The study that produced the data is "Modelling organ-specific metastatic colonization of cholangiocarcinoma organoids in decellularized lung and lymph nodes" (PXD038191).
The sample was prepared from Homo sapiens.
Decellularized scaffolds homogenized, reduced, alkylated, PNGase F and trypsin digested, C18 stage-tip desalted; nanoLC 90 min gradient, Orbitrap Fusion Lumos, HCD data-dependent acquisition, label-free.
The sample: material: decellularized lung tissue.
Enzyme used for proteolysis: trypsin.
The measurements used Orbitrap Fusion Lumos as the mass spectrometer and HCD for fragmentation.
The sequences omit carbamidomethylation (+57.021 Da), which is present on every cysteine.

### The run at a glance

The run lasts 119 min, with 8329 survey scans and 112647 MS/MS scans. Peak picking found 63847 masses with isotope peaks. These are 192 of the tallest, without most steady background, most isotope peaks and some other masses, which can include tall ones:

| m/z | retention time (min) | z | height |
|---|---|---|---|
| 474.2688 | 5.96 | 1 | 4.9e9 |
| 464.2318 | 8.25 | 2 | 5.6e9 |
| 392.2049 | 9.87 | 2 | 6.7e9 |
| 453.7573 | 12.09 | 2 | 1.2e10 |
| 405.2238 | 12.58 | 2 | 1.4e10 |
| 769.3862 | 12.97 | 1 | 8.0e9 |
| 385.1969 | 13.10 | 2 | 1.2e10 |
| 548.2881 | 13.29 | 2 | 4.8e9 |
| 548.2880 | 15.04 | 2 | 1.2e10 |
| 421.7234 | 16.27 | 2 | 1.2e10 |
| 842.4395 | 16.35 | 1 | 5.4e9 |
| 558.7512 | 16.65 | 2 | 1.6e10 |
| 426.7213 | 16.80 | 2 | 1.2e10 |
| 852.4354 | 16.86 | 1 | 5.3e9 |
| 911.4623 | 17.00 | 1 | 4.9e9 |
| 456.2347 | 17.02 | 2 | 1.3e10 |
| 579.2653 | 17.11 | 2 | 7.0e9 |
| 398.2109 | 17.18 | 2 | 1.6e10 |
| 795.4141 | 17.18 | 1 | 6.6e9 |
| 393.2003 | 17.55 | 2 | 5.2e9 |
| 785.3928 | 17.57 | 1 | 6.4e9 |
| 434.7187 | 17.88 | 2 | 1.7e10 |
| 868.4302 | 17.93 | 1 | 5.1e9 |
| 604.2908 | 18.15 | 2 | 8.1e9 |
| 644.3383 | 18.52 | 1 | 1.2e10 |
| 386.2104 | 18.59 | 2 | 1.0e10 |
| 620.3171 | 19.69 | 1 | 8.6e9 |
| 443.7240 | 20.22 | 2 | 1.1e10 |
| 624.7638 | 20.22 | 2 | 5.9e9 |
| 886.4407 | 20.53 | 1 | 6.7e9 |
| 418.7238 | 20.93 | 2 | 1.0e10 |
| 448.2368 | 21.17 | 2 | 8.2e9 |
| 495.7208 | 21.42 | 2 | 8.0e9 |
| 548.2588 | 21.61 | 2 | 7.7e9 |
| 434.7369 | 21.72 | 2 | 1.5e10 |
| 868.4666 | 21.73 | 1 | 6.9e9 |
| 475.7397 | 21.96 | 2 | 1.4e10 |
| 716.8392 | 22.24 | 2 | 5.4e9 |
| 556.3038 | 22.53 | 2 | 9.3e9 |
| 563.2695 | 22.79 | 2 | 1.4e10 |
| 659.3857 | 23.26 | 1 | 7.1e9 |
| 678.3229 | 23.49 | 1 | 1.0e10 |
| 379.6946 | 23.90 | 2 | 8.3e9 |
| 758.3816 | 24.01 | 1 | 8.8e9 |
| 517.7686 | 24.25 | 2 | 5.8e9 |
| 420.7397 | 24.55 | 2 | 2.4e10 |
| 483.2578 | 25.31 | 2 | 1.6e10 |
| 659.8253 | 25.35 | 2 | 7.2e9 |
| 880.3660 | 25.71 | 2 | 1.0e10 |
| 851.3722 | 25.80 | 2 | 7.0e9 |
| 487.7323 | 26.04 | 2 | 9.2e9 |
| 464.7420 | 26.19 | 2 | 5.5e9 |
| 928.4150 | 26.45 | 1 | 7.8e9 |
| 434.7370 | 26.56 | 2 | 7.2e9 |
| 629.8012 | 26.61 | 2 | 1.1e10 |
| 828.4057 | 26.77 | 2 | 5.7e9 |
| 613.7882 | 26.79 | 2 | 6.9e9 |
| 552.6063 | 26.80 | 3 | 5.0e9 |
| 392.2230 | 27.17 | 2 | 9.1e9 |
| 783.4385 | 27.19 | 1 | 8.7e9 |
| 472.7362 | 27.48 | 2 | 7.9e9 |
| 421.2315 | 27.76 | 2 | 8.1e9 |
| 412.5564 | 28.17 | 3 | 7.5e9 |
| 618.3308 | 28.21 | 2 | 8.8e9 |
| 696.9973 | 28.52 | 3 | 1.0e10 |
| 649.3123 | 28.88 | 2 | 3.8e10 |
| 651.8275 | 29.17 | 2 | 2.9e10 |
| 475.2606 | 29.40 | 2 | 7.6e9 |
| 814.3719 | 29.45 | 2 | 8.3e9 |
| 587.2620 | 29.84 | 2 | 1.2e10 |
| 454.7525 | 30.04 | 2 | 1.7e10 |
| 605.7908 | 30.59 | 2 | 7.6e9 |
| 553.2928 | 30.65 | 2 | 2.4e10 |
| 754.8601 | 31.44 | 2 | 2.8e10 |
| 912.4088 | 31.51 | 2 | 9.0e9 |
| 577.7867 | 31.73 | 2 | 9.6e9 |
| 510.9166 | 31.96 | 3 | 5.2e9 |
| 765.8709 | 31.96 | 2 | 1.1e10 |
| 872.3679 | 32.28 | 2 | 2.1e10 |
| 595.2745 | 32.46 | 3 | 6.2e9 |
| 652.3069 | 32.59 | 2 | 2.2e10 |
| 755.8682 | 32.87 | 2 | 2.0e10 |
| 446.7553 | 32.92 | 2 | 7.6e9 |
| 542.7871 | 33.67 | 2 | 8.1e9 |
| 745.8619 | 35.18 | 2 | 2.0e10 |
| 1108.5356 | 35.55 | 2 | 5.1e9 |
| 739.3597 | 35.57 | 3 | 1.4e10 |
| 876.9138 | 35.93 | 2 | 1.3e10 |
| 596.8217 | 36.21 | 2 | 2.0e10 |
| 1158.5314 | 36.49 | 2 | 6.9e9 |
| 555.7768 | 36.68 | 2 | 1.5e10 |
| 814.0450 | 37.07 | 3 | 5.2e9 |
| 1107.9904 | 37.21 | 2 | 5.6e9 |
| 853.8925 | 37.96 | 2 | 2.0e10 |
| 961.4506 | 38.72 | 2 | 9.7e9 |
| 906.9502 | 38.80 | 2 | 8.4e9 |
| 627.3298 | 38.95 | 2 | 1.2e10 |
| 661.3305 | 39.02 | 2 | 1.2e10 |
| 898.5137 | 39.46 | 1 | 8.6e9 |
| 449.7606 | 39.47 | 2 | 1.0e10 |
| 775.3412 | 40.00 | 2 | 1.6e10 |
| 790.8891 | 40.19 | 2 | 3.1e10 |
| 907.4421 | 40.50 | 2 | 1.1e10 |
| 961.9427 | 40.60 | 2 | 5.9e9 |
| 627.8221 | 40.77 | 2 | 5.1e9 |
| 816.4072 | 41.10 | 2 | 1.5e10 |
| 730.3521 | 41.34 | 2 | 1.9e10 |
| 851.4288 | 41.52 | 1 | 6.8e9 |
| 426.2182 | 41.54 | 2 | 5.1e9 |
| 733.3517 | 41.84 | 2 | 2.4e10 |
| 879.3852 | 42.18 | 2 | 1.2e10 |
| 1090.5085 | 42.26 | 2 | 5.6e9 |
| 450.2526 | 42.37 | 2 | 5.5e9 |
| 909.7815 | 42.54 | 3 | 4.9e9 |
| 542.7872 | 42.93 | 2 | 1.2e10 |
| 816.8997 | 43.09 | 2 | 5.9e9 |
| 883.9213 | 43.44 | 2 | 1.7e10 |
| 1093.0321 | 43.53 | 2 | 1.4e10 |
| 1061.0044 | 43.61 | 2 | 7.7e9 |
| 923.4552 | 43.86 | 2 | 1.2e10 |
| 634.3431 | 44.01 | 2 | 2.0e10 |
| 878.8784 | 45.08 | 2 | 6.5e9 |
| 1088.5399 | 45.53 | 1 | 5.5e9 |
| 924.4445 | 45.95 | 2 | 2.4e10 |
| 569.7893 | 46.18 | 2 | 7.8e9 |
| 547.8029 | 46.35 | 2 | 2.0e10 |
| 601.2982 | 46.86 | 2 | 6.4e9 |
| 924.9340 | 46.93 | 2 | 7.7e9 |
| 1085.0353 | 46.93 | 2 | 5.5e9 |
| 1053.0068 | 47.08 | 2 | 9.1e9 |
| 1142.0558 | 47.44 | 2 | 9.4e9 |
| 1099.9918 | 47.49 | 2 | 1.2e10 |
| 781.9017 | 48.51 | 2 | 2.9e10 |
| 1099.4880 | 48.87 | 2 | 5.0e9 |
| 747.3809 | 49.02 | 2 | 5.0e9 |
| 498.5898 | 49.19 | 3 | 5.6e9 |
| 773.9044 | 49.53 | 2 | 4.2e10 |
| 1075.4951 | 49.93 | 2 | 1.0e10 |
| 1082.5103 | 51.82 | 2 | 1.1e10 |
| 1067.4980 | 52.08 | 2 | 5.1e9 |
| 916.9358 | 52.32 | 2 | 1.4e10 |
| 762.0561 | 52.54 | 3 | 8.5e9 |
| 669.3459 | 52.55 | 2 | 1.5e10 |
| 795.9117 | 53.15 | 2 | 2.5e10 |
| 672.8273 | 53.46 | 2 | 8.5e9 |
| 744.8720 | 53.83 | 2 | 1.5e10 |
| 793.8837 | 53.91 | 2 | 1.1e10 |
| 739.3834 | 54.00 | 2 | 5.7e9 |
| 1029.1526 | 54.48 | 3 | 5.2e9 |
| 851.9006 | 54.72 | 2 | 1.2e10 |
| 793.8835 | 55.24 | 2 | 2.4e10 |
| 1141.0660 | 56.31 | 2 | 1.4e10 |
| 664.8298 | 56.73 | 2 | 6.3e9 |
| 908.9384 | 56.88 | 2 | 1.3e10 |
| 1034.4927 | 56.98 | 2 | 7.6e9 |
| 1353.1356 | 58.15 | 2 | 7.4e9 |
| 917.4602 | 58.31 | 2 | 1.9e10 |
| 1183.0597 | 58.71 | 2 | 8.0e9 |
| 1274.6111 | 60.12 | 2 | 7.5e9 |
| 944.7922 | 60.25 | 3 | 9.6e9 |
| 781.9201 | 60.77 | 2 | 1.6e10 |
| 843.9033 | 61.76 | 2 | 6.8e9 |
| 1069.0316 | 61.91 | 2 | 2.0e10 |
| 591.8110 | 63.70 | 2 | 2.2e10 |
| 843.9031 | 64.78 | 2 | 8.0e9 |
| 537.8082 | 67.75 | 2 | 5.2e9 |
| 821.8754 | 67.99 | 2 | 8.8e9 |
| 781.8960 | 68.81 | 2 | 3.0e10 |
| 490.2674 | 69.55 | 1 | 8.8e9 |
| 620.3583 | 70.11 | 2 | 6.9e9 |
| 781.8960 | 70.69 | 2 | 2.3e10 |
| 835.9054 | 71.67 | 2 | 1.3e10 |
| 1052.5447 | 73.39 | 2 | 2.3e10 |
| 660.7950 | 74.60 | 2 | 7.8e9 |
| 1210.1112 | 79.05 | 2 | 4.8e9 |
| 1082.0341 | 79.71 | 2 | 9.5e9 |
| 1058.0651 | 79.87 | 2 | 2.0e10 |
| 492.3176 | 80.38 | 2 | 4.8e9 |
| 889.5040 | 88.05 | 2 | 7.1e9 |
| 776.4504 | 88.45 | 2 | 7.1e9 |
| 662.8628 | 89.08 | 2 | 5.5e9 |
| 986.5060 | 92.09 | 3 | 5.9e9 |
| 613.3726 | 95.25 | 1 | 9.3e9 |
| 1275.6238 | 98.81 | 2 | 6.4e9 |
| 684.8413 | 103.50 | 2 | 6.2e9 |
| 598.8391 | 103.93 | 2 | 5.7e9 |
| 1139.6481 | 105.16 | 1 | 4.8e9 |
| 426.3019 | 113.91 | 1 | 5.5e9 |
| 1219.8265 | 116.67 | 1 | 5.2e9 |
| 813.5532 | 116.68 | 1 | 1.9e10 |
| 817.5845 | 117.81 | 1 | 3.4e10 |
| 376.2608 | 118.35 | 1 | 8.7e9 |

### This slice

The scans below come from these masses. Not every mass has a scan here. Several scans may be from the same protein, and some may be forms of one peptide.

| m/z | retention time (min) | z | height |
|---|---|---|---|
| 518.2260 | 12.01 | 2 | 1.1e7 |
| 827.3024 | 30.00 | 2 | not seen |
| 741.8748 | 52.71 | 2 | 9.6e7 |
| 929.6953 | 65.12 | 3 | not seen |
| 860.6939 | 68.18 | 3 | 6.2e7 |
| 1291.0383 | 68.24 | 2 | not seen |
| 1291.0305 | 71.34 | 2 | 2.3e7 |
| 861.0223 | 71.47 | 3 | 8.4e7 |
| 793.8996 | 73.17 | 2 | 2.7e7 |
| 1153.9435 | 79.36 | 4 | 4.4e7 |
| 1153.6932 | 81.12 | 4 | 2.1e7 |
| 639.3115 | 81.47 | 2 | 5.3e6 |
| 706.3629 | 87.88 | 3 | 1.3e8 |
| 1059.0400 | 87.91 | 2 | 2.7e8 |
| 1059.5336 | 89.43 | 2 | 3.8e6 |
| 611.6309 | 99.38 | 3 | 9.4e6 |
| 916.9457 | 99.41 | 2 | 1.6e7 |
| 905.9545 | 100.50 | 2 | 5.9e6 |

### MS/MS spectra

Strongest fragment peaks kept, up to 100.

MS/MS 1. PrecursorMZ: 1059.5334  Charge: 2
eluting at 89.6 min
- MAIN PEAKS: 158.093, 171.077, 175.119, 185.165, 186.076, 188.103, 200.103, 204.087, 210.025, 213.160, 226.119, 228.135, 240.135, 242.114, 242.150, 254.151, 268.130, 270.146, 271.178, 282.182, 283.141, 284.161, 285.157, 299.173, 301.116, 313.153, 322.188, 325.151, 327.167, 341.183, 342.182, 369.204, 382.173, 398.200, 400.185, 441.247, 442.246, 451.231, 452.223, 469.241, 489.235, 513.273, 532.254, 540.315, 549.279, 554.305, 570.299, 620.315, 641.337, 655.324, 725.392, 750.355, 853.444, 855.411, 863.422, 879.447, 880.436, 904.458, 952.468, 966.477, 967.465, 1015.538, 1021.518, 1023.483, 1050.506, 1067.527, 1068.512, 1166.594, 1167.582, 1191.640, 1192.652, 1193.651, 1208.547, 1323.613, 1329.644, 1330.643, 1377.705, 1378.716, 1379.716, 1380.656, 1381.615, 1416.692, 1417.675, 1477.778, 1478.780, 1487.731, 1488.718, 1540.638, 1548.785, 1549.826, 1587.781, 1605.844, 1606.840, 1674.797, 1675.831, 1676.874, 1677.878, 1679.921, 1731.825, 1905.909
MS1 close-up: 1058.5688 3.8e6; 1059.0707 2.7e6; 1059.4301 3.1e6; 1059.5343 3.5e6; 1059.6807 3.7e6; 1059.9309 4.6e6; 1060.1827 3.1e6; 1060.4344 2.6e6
Peak labels:
175.12	y1
322.19	y2
451.23	y3
655.32	y5
880.44	y7
967.47	y8
1068.51	y9
1167.58	y10
1330.64	y11
1417.68	y12
1488.72	y13
1587.78	y14
1731.83	y16
1905.91	y18
213.16	b2
158.09	y1-NH3
282.18	b3-H2O
185.17	a2
283.14	internal PQG
313.15	internal SPQ
Peptide call: VISSGSVASYVTSPQGFQ[Deamidated]FR, probability 0.99
Source protein: Basement membrane-specific heparan sulfate proteoglycan core protein (HSPG2, P98160)

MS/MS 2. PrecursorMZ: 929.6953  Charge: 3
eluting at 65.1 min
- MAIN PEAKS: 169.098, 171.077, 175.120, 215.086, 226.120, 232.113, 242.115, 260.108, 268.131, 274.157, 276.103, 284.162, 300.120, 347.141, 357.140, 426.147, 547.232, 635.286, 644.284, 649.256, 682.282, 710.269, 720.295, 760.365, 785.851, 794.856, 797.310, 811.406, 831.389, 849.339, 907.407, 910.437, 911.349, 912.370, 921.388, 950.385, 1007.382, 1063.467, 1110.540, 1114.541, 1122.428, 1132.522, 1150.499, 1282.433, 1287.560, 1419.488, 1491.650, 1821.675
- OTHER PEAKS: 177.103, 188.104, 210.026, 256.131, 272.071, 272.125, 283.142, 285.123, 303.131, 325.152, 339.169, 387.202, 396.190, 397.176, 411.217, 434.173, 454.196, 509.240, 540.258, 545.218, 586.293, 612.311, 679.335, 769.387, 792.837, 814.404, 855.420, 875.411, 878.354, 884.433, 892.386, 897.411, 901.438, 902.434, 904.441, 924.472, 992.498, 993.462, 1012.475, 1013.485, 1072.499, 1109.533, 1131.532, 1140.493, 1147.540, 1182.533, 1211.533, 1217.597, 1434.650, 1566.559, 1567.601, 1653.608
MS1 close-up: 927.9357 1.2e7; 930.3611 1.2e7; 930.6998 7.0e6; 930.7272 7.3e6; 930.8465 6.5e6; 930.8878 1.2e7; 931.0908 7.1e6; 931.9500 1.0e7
Peak labels:
175.12	y1
387.20	y3
547.23	y4
1007.38	y8
1122.43	y9
1282.43	y10
1419.49	y11
1566.56	y12
1653.61	y13
1821.68	y15
911.35	y15++
260.11	b2
347.14	b3
232.11	a2
256.13	internal PAS
285.12	internal STN-H2O
303.13	internal STN
434.17	internal STNM
540.26	internal PASFH
Peptide call: CVSTNMCIPASFHCDEESDCPDR, probability 0.99
Source protein: Basement membrane-specific heparan sulfate proteoglycan core protein (HSPG2, P98160)

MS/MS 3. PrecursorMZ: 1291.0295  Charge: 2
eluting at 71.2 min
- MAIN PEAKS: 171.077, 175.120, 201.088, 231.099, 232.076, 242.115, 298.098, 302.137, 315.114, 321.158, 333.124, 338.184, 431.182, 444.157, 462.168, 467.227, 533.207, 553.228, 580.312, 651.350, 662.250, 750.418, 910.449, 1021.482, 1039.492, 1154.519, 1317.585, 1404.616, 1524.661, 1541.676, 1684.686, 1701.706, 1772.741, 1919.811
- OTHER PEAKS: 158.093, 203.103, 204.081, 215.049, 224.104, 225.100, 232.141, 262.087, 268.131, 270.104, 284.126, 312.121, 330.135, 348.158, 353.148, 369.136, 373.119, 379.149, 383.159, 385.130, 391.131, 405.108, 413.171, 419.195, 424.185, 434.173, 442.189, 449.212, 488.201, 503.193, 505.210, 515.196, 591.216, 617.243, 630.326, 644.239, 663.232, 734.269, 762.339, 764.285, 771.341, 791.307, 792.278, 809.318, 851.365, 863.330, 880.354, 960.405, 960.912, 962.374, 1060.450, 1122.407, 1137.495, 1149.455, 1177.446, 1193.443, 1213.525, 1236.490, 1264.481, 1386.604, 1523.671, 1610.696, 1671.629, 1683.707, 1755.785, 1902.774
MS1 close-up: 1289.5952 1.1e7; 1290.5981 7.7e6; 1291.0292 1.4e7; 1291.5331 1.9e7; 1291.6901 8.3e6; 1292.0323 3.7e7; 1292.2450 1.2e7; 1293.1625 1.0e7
Peak labels:
175.12	y1
338.18	y2
467.23	y3
580.31	y4
651.35	y5
750.42	y6
910.45	y7
1039.49	y8
1154.52	y9
1317.59	y10
1404.62	y11
1541.68	y12
771.34	y12++
1701.71	y13
851.37	y13++
1772.74	y14
1919.81	y15
960.41	y15++
1060.45	y17++
232.08	b2
333.12	b3
462.17	b4
533.21	b5
662.25	b6
809.32	b7
880.35	b8
1177.45	b10
1264.48	b11
158.09	y1-NH3
321.16	y2-NH3
449.21	y3-H2O
1021.48	y8-H2O
1137.50	y9-NH3
1386.60	y11-H2O
1523.67	y12-H2O
1524.66	y12-NH3
762.34	y12-H2O++
1683.71	y13-H2O
1684.69	y13-NH3
1902.77	y15-NH3
315.11	b3-H2O
444.16	b4-H2O
515.20	b5-H2O
644.24	b6-H2O
791.31	b7-H2O
204.08	a2
434.17	a4
505.21	a5
1149.46	a10
1236.49	a11
201.09	internal EA
203.10	internal TE-CO
225.10	internal HS
231.10	internal TE
262.09	internal CT
270.10	internal CH-CO
284.13	internal TEA-H2O
298.10	internal CH
302.14	internal TEA
348.16	internal AEF
369.14	internal ACH
373.12	internal CTE-H2O
385.13	internal CHS
391.13	internal CTE
405.11	internal N[Deamidated]EC
419.20	internal AEFA
431.18	internal TEAE
503.19	internal HSYN[Deamidated]
960.91	y15++ isotope
Peptide call: ACTEAEFACHSYN[Deamidated]ECVALEYR, probability 0.99
Source protein: Basement membrane-specific heparan sulfate proteoglycan core protein (HSPG2, P98160)

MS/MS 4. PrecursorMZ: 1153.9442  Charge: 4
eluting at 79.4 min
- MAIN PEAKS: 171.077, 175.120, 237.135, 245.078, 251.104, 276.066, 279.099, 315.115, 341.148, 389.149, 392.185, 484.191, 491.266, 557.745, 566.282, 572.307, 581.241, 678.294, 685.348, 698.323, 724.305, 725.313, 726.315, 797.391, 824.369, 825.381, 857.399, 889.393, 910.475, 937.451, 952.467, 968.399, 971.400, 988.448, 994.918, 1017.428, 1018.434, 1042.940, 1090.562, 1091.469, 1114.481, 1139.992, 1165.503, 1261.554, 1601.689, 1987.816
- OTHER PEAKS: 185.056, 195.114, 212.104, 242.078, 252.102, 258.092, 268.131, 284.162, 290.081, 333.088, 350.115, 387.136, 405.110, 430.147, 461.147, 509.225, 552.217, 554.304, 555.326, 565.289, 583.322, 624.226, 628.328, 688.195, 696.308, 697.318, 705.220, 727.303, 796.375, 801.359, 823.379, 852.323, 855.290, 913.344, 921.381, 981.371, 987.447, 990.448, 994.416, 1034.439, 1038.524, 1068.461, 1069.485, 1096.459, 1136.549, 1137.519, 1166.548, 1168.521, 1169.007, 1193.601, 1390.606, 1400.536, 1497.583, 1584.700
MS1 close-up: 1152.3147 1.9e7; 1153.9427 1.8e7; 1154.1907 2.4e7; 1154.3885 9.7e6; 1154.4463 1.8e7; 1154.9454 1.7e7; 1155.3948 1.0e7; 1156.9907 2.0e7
Peak labels:
491.27	y4
628.33	y5
685.35	y6
857.40	y8
1017.43	y9
509.23	y9++
1114.48	y10
557.75	y10++
1261.55	y11
1390.61	y12
1601.69	y14
801.36	y14++
1987.82	y17
994.42	y17++
1042.94	y18++
1091.47	y19++
1139.99	y20++
279.10	b2
392.19	b3
552.22	b4
852.32	b7
981.37	b8
1034.44	y18-NH3++
251.10	a2
315.12	internal CGP
333.09	internal CDG
341.15	internal EPN
387.14	internal PCE
389.15	internal LCD
405.11	internal EDC
461.15	internal CDGQ
484.19	internal PPCE
581.24	internal PPPCE
624.23	internal PCGN[Deamidated]GH
678.29	internal PPPPCE
994.92	y17++ isotope
1018.43	y9 isotope
Peptide call: DYLCDGQEDCEDGSDELDCGPPPPCEPNEFPCGN[Deamidated]GHCALK with an M+1 precursor, probability 0.90
Source protein: Basement membrane-specific heparan sulfate proteoglycan core protein (HSPG2, P98160)

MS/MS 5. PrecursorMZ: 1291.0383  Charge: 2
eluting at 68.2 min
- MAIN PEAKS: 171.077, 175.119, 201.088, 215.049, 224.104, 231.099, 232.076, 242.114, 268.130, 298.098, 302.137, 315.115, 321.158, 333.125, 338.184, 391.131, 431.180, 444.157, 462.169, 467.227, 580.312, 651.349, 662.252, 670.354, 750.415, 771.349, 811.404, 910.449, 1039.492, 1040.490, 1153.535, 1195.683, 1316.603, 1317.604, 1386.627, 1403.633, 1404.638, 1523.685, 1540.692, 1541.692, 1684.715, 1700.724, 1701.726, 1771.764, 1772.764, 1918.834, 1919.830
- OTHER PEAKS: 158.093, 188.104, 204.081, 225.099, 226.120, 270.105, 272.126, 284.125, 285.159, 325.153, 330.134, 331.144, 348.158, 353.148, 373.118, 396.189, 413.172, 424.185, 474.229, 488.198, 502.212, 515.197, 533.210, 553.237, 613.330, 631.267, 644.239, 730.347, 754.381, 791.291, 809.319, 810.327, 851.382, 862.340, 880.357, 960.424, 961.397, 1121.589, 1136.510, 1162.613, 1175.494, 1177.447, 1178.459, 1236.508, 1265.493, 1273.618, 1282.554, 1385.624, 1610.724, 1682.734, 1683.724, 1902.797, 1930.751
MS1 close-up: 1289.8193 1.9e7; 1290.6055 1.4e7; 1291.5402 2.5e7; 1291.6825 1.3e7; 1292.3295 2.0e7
Peak labels:
175.12	y1
338.18	y2
467.23	y3
580.31	y4
651.35	y5
750.42	y6
910.45	y7
1039.49	y8
1153.54	y9
1316.60	y10
1403.63	y11
1540.69	y12
1700.72	y13
1771.76	y14
1918.83	y15
232.08	b2
333.13	b3
462.17	b4
533.21	b5
662.25	b6
809.32	b7
880.36	b8
1177.45	b10
158.09	y1-NH3
321.16	y2-NH3
1136.51	y9-NH3
1385.62	y11-H2O
315.12	b3-H2O
444.16	b4-H2O
515.20	b5-H2O
644.24	b6-H2O
862.34	b8-H2O
204.08	a2
201.09	internal EA
225.10	internal HS
231.10	internal TE
270.11	internal CH-CO
284.13	internal TEA-H2O
298.10	internal CH
302.14	internal TEA
330.13	internal EAE
331.14	internal CVA
348.16	internal AEF
373.12	internal CTE-H2O
391.13	internal CTE
431.18	internal TEAE
810.33	b7 isotope
1040.49	y8 isotope
1178.46	b10 isotope
1317.60	y10 isotope
1386.63	y11-H2O isotope
1404.64	y11 isotope
1541.69	y12 isotope
1701.73	y13 isotope
1772.76	y14 isotope
1919.83	y15 isotope
Peptide call: ACTEAEFACHSYNECVALEYR with an M+1 precursor, probability 0.99
Source protein: Basement membrane-specific heparan sulfate proteoglycan core protein (HSPG2, P98160)

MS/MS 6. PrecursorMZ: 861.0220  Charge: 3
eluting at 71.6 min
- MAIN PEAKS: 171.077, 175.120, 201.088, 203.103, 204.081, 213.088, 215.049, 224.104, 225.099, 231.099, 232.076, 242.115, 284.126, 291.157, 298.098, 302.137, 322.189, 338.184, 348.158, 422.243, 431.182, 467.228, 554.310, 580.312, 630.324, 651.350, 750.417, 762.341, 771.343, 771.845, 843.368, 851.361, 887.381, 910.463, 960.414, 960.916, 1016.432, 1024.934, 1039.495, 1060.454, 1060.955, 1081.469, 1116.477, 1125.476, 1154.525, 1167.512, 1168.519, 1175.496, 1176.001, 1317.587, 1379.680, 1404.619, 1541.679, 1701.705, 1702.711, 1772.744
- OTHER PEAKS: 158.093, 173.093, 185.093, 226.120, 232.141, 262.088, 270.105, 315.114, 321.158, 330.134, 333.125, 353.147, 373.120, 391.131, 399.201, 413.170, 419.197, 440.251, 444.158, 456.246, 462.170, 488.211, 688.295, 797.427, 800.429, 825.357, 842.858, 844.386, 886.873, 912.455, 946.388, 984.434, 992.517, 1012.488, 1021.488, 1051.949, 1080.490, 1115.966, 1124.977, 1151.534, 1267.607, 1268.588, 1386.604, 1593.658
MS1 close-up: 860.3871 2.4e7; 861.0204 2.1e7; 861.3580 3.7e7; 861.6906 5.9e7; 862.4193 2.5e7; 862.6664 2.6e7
The same neutral mass as scan 3, at another charge and at about the same time. Recurring here: scan 3's y11, y12, y12++, y13, y13++, y14, y15++ and y17++.
Peak labels:
175.12	y1
338.18	y2
467.23	y3
580.31	y4
651.35	y5
750.42	y6
1039.50	y8
1154.53	y9
1317.59	y10
1404.62	y11
1541.68	y12
771.34	y12++
1701.71	y13
851.36	y13++
1772.74	y14
886.87	y14++
960.41	y15++
1024.93	y16++
1060.45	y17++
1124.98	y18++
1175.50	y19++
232.08	b2
333.13	b3
462.17	b4
158.09	y1-NH3
321.16	y2-NH3
1021.49	y8-H2O
1386.60	y11-H2O
762.34	y12-H2O++
1051.95	y17-NH3++
1115.97	y18-H2O++
315.11	b3-H2O
444.16	b4-H2O
204.08	a2
173.09	internal EA-CO
201.09	internal EA
203.10	internal TE-CO
213.09	internal TE-H2O
225.10	internal HS
231.10	internal TE
262.09	internal CT
270.11	internal CH-CO
284.13	internal TEA-H2O
298.10	internal CH
302.14	internal TEA
330.13	internal EAE
348.16	internal AEF
373.12	internal CTE-H2O
391.13	internal CTE
419.20	internal AEFA
431.18	internal TEAE
771.85	y12++ isotope
887.38	y14++ isotope
960.92	y15++ isotope
1060.96	y17++ isotope
1116.48	y18-H2O++ isotope
1125.48	y18++ isotope
1176.00	y19++ isotope
1702.71	y13 isotope
Peptide call: ACTEAEFACHSYN[Deamidated]ECVALEYR, probability 0.99
Source protein: Basement membrane-specific heparan sulfate proteoglycan core protein (HSPG2, P98160)

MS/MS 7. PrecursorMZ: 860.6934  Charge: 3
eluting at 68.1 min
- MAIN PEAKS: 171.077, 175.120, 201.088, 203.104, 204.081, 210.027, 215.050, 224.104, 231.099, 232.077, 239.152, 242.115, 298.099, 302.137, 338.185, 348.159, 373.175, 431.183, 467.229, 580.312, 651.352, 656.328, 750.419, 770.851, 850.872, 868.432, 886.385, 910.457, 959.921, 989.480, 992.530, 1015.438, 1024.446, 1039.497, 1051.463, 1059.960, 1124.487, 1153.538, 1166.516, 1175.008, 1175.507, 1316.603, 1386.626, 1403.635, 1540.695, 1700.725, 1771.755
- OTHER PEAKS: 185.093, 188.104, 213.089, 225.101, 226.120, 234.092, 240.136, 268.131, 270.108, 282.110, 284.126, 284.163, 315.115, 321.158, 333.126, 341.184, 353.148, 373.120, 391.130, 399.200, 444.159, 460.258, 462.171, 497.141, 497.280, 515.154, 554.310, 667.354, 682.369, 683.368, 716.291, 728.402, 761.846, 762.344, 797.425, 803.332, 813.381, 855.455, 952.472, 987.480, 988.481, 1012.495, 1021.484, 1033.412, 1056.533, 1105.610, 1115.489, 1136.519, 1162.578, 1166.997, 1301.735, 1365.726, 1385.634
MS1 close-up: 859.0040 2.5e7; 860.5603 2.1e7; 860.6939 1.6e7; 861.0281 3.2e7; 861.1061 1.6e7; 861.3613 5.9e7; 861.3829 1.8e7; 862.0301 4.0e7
Compared with scan 6, this peptide measures about 0.99 Da lighter. Shared peaks include scan 6's b4, y1, y2, y3, y4, y5, y6 and y8. Moved by the same mass, divided by the ion's charge: that scan's y9 to 1153.54, y10 to 1316.60, y11 to 1403.64, y12 to 1540.70, y12++ to 770.85.
Peak labels:
175.12	y1
338.19	y2
467.23	y3
580.31	y4
651.35	y5
750.42	y6
910.46	y7
1039.50	y8
1153.54	y9
1316.60	y10
1403.64	y11
1540.70	y12
770.85	y12++
1700.73	y13
850.87	y13++
1771.76	y14
886.39	y14++
959.92	y15++
1024.45	y16++
1059.96	y17++
1124.49	y18++
1175.01	y19++
232.08	b2
333.13	b3
462.17	b4
321.16	y2-NH3
1021.48	y8-H2O
1136.52	y9-NH3
1385.63	y11-H2O
761.85	y12-H2O++
762.34	y12-NH3++
1015.44	y16-H2O++
315.12	b3-H2O
444.16	b4-H2O
204.08	a2
201.09	internal EA
203.10	internal TE-CO
213.09	internal TE-H2O
225.10	internal HS
231.10	internal TE
284.13	internal TEA-H2O
298.10	internal CH
302.14	internal TEA
348.16	internal AEF
373.12	internal CTE-H2O
391.13	internal CTE
431.18	internal TEAE
1175.51	y19++ isotope
1386.63	y11-H2O isotope
Peptide call: ACTEAEFACHSYNECVALEYR, probability 0.99
Source protein: Basement membrane-specific heparan sulfate proteoglycan core protein (HSPG2, P98160)

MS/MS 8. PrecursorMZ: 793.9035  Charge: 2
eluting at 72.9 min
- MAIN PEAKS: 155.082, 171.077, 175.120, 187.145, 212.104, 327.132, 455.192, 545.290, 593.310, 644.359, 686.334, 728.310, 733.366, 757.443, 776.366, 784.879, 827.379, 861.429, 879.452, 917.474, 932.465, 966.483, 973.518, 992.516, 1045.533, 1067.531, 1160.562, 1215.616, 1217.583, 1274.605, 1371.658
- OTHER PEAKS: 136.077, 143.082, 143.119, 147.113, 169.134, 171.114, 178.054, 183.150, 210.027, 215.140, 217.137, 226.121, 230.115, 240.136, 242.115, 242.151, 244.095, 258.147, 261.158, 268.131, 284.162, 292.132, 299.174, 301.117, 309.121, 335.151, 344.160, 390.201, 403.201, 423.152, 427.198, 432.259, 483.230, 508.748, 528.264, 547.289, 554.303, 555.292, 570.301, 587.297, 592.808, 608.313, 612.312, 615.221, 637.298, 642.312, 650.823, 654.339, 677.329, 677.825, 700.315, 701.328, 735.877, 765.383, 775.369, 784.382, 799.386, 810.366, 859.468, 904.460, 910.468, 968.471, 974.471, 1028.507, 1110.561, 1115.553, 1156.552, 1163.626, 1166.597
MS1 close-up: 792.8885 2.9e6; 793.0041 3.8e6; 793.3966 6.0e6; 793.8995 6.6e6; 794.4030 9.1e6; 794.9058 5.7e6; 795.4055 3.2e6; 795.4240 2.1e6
Peak labels:
175.12	y1
654.34	y5
879.45	y7
966.48	y8
1067.53	y9
1166.60	y10
171.11	b2
258.15	b3
240.14	b3-H2O
403.20	b4-H2O
143.12	a2
136.08	immonium Y
Peptide call: VASYVTSPQGFQFR, probability 0.90
Source protein: Basement membrane-specific heparan sulfate proteoglycan core protein (HSPG2, P98160)

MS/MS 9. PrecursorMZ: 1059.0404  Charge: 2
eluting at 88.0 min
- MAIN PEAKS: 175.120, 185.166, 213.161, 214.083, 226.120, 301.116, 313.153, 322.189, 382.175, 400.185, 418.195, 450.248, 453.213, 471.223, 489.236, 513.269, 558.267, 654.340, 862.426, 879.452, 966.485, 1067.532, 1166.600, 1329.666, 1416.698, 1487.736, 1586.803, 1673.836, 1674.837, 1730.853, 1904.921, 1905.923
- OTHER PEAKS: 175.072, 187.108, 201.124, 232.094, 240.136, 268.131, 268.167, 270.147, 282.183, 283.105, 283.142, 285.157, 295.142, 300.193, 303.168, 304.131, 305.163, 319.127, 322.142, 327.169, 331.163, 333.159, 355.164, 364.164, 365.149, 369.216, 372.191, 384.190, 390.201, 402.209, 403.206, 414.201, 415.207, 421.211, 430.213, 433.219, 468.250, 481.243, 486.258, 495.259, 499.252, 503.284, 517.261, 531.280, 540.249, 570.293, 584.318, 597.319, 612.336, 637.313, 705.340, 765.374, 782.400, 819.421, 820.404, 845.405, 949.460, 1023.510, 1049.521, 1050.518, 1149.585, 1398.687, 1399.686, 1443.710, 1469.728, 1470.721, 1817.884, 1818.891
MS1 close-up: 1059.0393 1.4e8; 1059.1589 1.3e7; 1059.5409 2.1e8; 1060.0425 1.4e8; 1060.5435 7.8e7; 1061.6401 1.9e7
Compared with scan 1, this peptide measures about 0.99 Da lighter. The peaks in common include that scan's b2, y1 and y2. Moved by the same mass: that scan's y3 to 450.25, y5 to 654.34, y7 to 879.45, y8 to 966.49, y9 to 1067.53.
Peak labels:
175.12	y1
322.19	y2
450.25	y3
597.32	y4
654.34	y5
782.40	y6
879.45	y7
966.49	y8
1067.53	y9
1166.60	y10
1329.67	y11
1416.70	y12
1487.74	y13
1586.80	y14
1673.84	y15
1730.85	y16
1817.88	y17
1904.92	y18
213.16	b2
300.19	b3
531.28	b6
305.16	y2-NH3
433.22	y3-NH3
637.31	y5-NH3
765.37	y6-NH3
862.43	y7-NH3
949.46	y8-NH3
1049.52	y9-H2O
1398.69	y12-H2O
1469.73	y13-H2O
1470.72	y13-NH3
282.18	b3-H2O
369.22	b4-H2O
513.27	b6-H2O
612.34	b7-H2O
185.17	a2
503.28	a6
175.07	internal SS
187.11	internal SV
201.12	internal IS
214.08	internal SSG-H2O
226.12	internal PQ
232.09	internal SSG
283.14	internal PQG
295.14	internal SPQ-H2O
304.13	internal ASY-H2O
313.15	internal SPQ
319.13	internal SSGS
322.14	internal ASY
331.16	internal SGSV
333.16	internal QGF
414.20	internal TSPQ
421.21	internal VASY
430.21	internal PQGF
558.27	internal PQGFQ
705.34	internal PQGFQF
1399.69	y12-H2O isotope
1674.84	y15 isotope
1818.89	y17 isotope
1905.92	y18 isotope
Peptide call: VISSGSVASYVTSPQGFQFR, probability 0.99
Source protein: Basement membrane-specific heparan sulfate proteoglycan core protein (HSPG2, P98160)

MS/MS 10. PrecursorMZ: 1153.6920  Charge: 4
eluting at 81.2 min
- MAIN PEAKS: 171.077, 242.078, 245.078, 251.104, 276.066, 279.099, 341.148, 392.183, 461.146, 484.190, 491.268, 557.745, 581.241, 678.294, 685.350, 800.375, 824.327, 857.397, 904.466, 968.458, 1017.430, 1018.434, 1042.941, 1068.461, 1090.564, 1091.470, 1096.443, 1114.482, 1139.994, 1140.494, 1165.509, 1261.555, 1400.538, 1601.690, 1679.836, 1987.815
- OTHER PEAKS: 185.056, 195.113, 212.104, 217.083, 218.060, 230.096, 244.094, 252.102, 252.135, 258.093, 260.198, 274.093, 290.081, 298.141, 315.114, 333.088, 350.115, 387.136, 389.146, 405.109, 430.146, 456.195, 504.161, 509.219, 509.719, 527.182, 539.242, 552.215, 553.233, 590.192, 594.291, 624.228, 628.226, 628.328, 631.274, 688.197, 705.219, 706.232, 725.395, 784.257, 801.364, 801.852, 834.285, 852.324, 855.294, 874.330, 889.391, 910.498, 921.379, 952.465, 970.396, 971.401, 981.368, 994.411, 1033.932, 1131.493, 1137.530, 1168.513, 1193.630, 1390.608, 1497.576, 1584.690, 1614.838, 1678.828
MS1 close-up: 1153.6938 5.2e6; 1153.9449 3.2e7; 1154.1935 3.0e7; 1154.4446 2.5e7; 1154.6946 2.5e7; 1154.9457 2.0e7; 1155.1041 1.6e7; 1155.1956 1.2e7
Peak labels:
260.20	y2
491.27	y4
628.33	y5
685.35	y6
800.38	y7
857.40	y8
1017.43	y9
509.22	y9++
1114.48	y10
557.75	y10++
1261.56	y11
631.27	y11++
1390.61	y12
1601.69	y14
1987.82	y17
994.41	y17++
1042.94	y18++
1091.47	y19++
1139.99	y20++
1168.51	y21++
279.10	b2
392.18	b3
552.22	b4
852.32	b7
981.37	b8
1033.93	y18-H2O++
251.10	a2
824.33	a7
195.11	internal PP
212.10	internal PN
217.08	internal ED-CO
218.06	internal CG
230.10	internal PC-CO
244.09	internal NE
245.08	internal ED
252.14	internal GPP
258.09	internal PC
276.07	internal CD
290.08	internal CE
315.11	internal CGP
333.09	internal CDG
341.15	internal EPN
387.14	internal PCE
405.11	internal EDC
461.15	internal CDGQ
484.19	internal PPCE
581.24	internal PPPCE
678.29	internal PPPPCE
509.72	y9++ isotope
1140.49	y20++ isotope
Peptide call: DYLCDGQEDCEDGSDELDCGPPPPCEPNEFPCGN[Deamidated]GHCALK, probability 0.99
Source protein: Basement membrane-specific heparan sulfate proteoglycan core protein (HSPG2, P98160)

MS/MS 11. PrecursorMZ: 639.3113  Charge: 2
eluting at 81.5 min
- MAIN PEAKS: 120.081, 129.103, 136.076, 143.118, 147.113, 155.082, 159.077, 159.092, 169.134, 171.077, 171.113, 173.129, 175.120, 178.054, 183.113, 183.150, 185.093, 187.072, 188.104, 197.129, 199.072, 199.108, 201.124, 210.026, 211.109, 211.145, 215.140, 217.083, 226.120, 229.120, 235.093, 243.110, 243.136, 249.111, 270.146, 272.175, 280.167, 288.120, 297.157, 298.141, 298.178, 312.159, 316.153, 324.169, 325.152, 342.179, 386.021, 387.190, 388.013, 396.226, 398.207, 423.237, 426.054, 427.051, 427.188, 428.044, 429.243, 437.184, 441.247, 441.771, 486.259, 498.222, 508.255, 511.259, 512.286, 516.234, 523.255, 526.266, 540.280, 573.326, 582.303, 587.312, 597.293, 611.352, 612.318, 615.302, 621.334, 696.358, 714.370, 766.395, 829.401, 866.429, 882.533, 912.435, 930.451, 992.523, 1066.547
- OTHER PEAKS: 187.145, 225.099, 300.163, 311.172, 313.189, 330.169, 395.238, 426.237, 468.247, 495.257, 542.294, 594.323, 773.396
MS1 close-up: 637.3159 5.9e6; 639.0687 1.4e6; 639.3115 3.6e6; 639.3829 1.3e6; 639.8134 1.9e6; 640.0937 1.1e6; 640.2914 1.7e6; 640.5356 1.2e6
Peak labels:
235.09	y2
229.12	b2
316.15	b3
516.23	b5
615.30	b6
714.37	b7
829.40	b8
930.45	b9
217.08	y2-H2O
330.17	y3-H2O
211.11	b2-H2O
298.14	b3-H2O
427.19	b4-H2O
498.22	b5-H2O
597.29	b6-H2O
696.36	b7-H2O
912.44	b9-H2O
201.12	a2
587.31	a6
288.12	internal SEA
387.19	internal VSEA
Peptide call: EVSEAVVDTLES, probability 0.99
Source protein: Basement membrane-specific heparan sulfate proteoglycan core protein (HSPG2, P98160)

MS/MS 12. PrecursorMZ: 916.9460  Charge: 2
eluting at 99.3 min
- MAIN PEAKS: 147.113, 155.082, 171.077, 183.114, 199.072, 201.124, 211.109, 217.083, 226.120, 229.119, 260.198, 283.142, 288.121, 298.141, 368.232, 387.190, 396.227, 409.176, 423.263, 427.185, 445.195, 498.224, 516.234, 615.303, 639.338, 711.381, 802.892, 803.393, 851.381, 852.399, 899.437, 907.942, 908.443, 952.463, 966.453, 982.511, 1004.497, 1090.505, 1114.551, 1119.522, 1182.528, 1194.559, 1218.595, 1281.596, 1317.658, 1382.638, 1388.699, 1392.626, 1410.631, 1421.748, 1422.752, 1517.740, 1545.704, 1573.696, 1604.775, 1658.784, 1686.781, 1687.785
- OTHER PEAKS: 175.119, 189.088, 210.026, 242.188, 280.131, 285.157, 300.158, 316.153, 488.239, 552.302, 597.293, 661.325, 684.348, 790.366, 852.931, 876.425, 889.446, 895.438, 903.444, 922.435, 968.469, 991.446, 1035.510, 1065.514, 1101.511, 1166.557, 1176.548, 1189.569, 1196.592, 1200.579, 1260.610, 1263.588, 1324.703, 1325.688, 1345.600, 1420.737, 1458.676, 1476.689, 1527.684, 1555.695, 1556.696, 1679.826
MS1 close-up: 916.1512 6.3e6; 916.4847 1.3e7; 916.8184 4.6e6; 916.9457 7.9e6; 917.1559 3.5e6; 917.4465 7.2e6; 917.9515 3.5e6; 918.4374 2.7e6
Compared with scan 11, the neutral mass is about 555.27 Da heavier. The peaks in common include that scan's b2, b3, b5 and b6.
Peak labels:
147.11	y1
260.20	y2
423.26	y3
552.30	y4
639.34	y5
982.51	y8
1119.52	y9
1218.60	y10
1317.66	y11
1388.70	y12
1517.74	y13
1604.78	y14
802.89	y14++
229.12	b2
316.15	b3
445.20	b4
516.23	b5
615.30	b6
851.38	b8
1065.51	b10
1194.56	b11
1281.60	b12
1410.63	b13
1573.70	b14
1686.78	b15
242.19	y2-H2O
1101.51	y9-H2O
1200.58	y10-H2O
211.11	b2-H2O
298.14	b3-H2O
427.19	b4-H2O
498.22	b5-H2O
597.29	b6-H2O
1176.55	b11-H2O
1263.59	b12-H2O
1392.63	b13-H2O
1555.70	b14-H2O
201.12	a2
488.24	a5
1166.56	a11
1382.64	a13
1545.70	a14
1658.78	a15
907.94	precursor-H2O++
189.09	internal SE-CO
199.07	internal SE-H2O
217.08	internal SE
288.12	internal SEA
300.16	internal EAV
387.19	internal VSEA
803.39	y14++ isotope
908.44	precursor-H2O++ isotope
1556.70	b14-H2O isotope
1687.79	b15 isotope
Peptide call: EVSEAVVDTLESEYLK with a sodium ion in place of a proton (+21.982 Da) (unlocalised), probability 0.90
Source protein: Basement membrane-specific heparan sulfate proteoglycan core protein (HSPG2, P98160)

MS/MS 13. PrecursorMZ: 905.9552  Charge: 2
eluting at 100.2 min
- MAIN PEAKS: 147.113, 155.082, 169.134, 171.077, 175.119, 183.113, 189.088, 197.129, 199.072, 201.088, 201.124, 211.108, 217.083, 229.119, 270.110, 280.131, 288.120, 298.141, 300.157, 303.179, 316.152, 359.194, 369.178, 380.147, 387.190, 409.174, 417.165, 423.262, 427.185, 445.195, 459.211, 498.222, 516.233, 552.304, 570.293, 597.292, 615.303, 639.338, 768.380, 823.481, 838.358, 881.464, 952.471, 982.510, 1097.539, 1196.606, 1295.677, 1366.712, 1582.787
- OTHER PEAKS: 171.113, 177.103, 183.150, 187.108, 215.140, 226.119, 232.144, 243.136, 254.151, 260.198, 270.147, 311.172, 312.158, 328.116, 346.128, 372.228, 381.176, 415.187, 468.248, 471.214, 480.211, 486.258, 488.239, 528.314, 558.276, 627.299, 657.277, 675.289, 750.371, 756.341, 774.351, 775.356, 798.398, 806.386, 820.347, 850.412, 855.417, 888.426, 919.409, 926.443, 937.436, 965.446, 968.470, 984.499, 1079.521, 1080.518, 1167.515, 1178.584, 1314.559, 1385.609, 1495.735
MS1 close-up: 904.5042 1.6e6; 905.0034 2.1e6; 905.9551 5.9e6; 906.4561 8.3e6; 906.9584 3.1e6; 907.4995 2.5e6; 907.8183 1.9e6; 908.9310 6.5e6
Against scan 12, this peptide measures about 21.98 Da lighter. Recurring here: that scan's b5, b6, y1, y2, y3, y4, y5 and y8. Moved by the same mass: scan 12's y9 to 1097.54, y10 to 1196.61, y11 to 1295.68, y12 to 1366.71, y14 to 1582.79.
Peak labels:
147.11	y1
260.20	y2
423.26	y3
552.30	y4
639.34	y5
768.38	y6
881.46	y7
982.51	y8
1097.54	y9
1196.61	y10
1295.68	y11
1366.71	y12
1582.79	y14
229.12	b2
316.15	b3
445.20	b4
516.23	b5
615.30	b6
750.37	y6-H2O
1079.52	y9-H2O
1080.52	y9-NH3
211.11	b2-H2O
298.14	b3-H2O
427.19	b4-H2O
498.22	b5-H2O
597.29	b6-H2O
201.12	a2
488.24	a5
171.11	internal AV
187.11	internal VS
189.09	internal SE-CO
197.13	internal TL-H2O
199.07	internal SE-H2O
201.09	internal EA
215.14	internal TL
217.08	internal SE
243.14	internal LE
270.11	internal SEA-H2O
288.12	internal SEA
300.16	internal EAV
328.12	internal ESE-H2O
346.13	internal ESE
380.15	internal SEY
387.19	internal VSEA
459.21	internal DTLE
Peptide call: EVSEAVVDTLESEYLK, probability 0.99
Source protein: Basement membrane-specific heparan sulfate proteoglycan core protein (HSPG2, P98160)

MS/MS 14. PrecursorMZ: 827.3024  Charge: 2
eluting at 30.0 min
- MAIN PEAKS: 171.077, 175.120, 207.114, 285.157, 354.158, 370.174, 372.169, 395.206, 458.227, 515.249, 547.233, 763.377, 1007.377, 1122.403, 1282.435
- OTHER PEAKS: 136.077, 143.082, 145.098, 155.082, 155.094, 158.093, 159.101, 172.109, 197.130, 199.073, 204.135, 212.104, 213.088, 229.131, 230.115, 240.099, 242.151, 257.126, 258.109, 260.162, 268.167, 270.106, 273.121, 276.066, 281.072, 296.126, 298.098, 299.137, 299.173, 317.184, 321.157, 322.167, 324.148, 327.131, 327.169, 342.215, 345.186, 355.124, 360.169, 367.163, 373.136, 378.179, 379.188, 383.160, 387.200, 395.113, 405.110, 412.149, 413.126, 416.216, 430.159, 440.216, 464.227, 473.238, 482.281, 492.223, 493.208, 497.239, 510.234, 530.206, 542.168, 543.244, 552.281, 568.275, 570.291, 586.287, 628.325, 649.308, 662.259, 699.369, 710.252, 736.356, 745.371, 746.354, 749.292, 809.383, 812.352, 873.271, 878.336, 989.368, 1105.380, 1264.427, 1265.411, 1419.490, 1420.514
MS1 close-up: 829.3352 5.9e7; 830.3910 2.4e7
Against scan 2, this peptide measures about 1133.47 Da lighter. Shared peaks include that scan's y1, y3, y4, y8, y9, y10 and y11.
Peak labels:
175.12	y1
387.20	y3
547.23	y4
662.26	y5
749.29	y6
878.34	y7
1007.38	y8
1122.40	y9
1282.44	y10
1419.49	y11
710.25	y11++
372.17	b3
158.09	y1-NH3
273.12	y2-NH3
370.17	y3-NH3
530.21	y4-NH3
989.37	y8-H2O
1105.38	y9-NH3
1264.43	y10-H2O
1265.41	y10-NH3
354.16	b3-H2O
207.11	a2
405.11	internal CDE
413.13	internal HCD
542.17	internal HCDE
Peptide call: SFHCDEESDCPDR, probability 0.99
Source protein: Basement membrane-specific heparan sulfate proteoglycan core protein (HSPG2, P98160)

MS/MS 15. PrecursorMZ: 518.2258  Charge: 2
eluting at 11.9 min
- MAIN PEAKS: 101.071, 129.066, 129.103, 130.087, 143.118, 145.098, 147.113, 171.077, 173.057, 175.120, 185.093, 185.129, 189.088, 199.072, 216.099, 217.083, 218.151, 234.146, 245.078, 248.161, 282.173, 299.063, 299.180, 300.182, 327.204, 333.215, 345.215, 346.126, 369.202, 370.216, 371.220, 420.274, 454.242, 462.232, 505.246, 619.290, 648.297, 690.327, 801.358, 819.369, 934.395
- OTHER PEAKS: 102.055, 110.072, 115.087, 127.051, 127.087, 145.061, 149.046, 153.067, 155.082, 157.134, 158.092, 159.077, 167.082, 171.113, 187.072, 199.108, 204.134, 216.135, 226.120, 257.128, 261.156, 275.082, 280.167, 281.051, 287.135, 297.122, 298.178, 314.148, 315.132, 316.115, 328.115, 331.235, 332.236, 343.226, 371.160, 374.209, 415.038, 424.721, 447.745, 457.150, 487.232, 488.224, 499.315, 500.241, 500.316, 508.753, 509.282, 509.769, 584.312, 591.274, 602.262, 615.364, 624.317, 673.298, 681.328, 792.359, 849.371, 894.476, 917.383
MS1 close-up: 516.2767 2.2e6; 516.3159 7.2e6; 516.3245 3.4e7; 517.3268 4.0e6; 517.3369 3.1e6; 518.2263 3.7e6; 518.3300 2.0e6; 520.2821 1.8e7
Peak labels:
147.11	y1
248.16	y2
345.22	y3
505.25	y4
619.29	y5
690.33	y6
819.37	y7
934.40	y8
217.08	b2
346.13	b3
129.10	y1-H2O
130.09	y1-NH3
327.20	y3-H2O
487.23	y4-H2O
488.22	y4-NH3
602.26	y5-NH3
673.30	y6-NH3
801.36	y7-H2O
199.07	b2-H2O
328.12	b3-H2O
189.09	a2
171.11	internal PT-CO
199.11	internal PT
245.08	internal DE
275.08	internal NC
297.12	internal EAN-H2O
315.13	internal EAN
316.12	internal DEA
102.06	immonium E
Peptide call: TDEANCPTK, probability 0.99
Source protein: Basement membrane-specific heparan sulfate proteoglycan core protein (HSPG2, P98160)

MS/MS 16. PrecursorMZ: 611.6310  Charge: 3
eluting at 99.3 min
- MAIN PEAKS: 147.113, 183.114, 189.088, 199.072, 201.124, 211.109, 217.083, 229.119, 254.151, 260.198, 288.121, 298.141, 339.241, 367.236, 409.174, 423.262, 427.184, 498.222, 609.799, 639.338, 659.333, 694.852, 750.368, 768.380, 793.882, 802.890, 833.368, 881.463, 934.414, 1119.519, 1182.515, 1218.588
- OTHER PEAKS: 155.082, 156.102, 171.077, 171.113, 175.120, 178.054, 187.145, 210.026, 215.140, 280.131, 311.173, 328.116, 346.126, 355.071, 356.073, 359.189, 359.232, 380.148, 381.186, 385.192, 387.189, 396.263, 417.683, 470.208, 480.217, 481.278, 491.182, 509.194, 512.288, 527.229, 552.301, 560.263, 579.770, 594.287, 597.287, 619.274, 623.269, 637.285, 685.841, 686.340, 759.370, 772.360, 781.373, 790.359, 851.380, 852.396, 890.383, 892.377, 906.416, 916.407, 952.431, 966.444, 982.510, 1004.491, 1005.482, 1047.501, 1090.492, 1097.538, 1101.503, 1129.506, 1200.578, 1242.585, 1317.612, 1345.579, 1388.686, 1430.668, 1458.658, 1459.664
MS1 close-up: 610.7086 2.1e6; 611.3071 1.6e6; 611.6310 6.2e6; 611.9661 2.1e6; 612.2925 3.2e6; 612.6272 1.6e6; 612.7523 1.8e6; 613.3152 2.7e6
Same neutral mass as scan 12, at another charge and at about the same time. Recurring here: that scan's y3, y4, y5, y8, y9, y10, y12 and y14++.
Peak labels:
147.11	y1
260.20	y2
423.26	y3
552.30	y4
639.34	y5
768.38	y6
881.46	y7
982.51	y8
1119.52	y9
560.26	y9++
1218.59	y10
609.80	y10++
659.33	y11++
1388.69	y12
694.85	y12++
759.37	y13++
802.89	y14++
229.12	b2
851.38	b8
952.43	b9
750.37	y6-H2O
1101.50	y9-H2O
1200.58	y10-H2O
685.84	y12-H2O++
686.34	y12-NH3++
793.88	y14-H2O++
211.11	b2-H2O
298.14	b3-H2O
427.18	b4-H2O
498.22	b5-H2O
597.29	b6-H2O
833.37	b8-H2O
934.41	b9-H2O
1047.50	b10-H2O
201.12	a2
171.11	internal AV
187.15	internal TL-CO
189.09	internal SE-CO
199.07	internal SE-H2O
215.14	internal TL
217.08	internal SE
288.12	internal SEA
328.12	internal ESE-H2O
346.13	internal ESE
380.15	internal SEY
387.19	internal VSEA
Peptide call: EVSEAVVDTLESEYLK, carrying a sodium ion in place of a proton (+21.982 Da) at an undetermined site, probability 0.90
Source protein: Basement membrane-specific heparan sulfate proteoglycan core protein (HSPG2, P98160)

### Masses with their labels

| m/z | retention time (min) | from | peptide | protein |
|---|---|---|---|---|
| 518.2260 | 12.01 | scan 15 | TDEANCPTK | HSPG2 |
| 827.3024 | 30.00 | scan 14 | SFHCDEESDCPDR | HSPG2 |
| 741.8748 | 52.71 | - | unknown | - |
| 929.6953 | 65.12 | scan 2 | CVSTNMCIPASFHCDEESDCPDR | HSPG2 |
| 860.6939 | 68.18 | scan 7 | ACTEAEFACHSYNECVALEYR | HSPG2 |
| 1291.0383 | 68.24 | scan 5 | ACTEAEFACHSYNECVALEYR with an M+1 precursor | HSPG2 |
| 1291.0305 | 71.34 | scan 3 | ACTEAEFACHSYN[Deamidated]ECVALEYR | HSPG2 |
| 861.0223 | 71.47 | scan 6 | ACTEAEFACHSYN[Deamidated]ECVALEYR | HSPG2 |
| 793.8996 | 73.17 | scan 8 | VASYVTSPQGFQFR | HSPG2 |
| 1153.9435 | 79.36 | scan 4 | DYLCDGQEDCEDGSDELDCGPPPPCEPNEFPCGN[Deamidated]GHCALK with an M+1 precursor | HSPG2 |
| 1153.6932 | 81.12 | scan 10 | DYLCDGQEDCEDGSDELDCGPPPPCEPNEFPCGN[Deamidated]GHCALK | HSPG2 |
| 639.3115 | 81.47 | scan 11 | EVSEAVVDTLES | HSPG2 |
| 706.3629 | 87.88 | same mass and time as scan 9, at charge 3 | VISSGSVASYVTSPQGFQFR | HSPG2 |
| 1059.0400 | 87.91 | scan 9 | VISSGSVASYVTSPQGFQFR | HSPG2 |
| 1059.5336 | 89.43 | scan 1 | VISSGSVASYVTSPQGFQ[Deamidated]FR | HSPG2 |
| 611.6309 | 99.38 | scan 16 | EVSEAVVDTLESEYLK plus a sodium ion in place of a proton (+21.982 Da), site not determined | HSPG2 |
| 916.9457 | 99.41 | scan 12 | EVSEAVVDTLESEYLK + a sodium ion in place of a proton (+21.982 Da) (site open) | HSPG2 |
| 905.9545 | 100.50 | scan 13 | EVSEAVVDTLESEYLK | HSPG2 |

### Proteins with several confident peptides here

- Scans 1, 2, 3, 4, 5, 6, 7, 8, 9, 10, 11, 12, 13, 14, 15 and 16: 9 peptides of Basement membrane-specific heparan sulfate proteoglycan core protein (HSPG2, P98160). These scans cover residues 110-125, 168-187, 198-218, 301-340, 354-362 and 375-397 of its 4391 residues.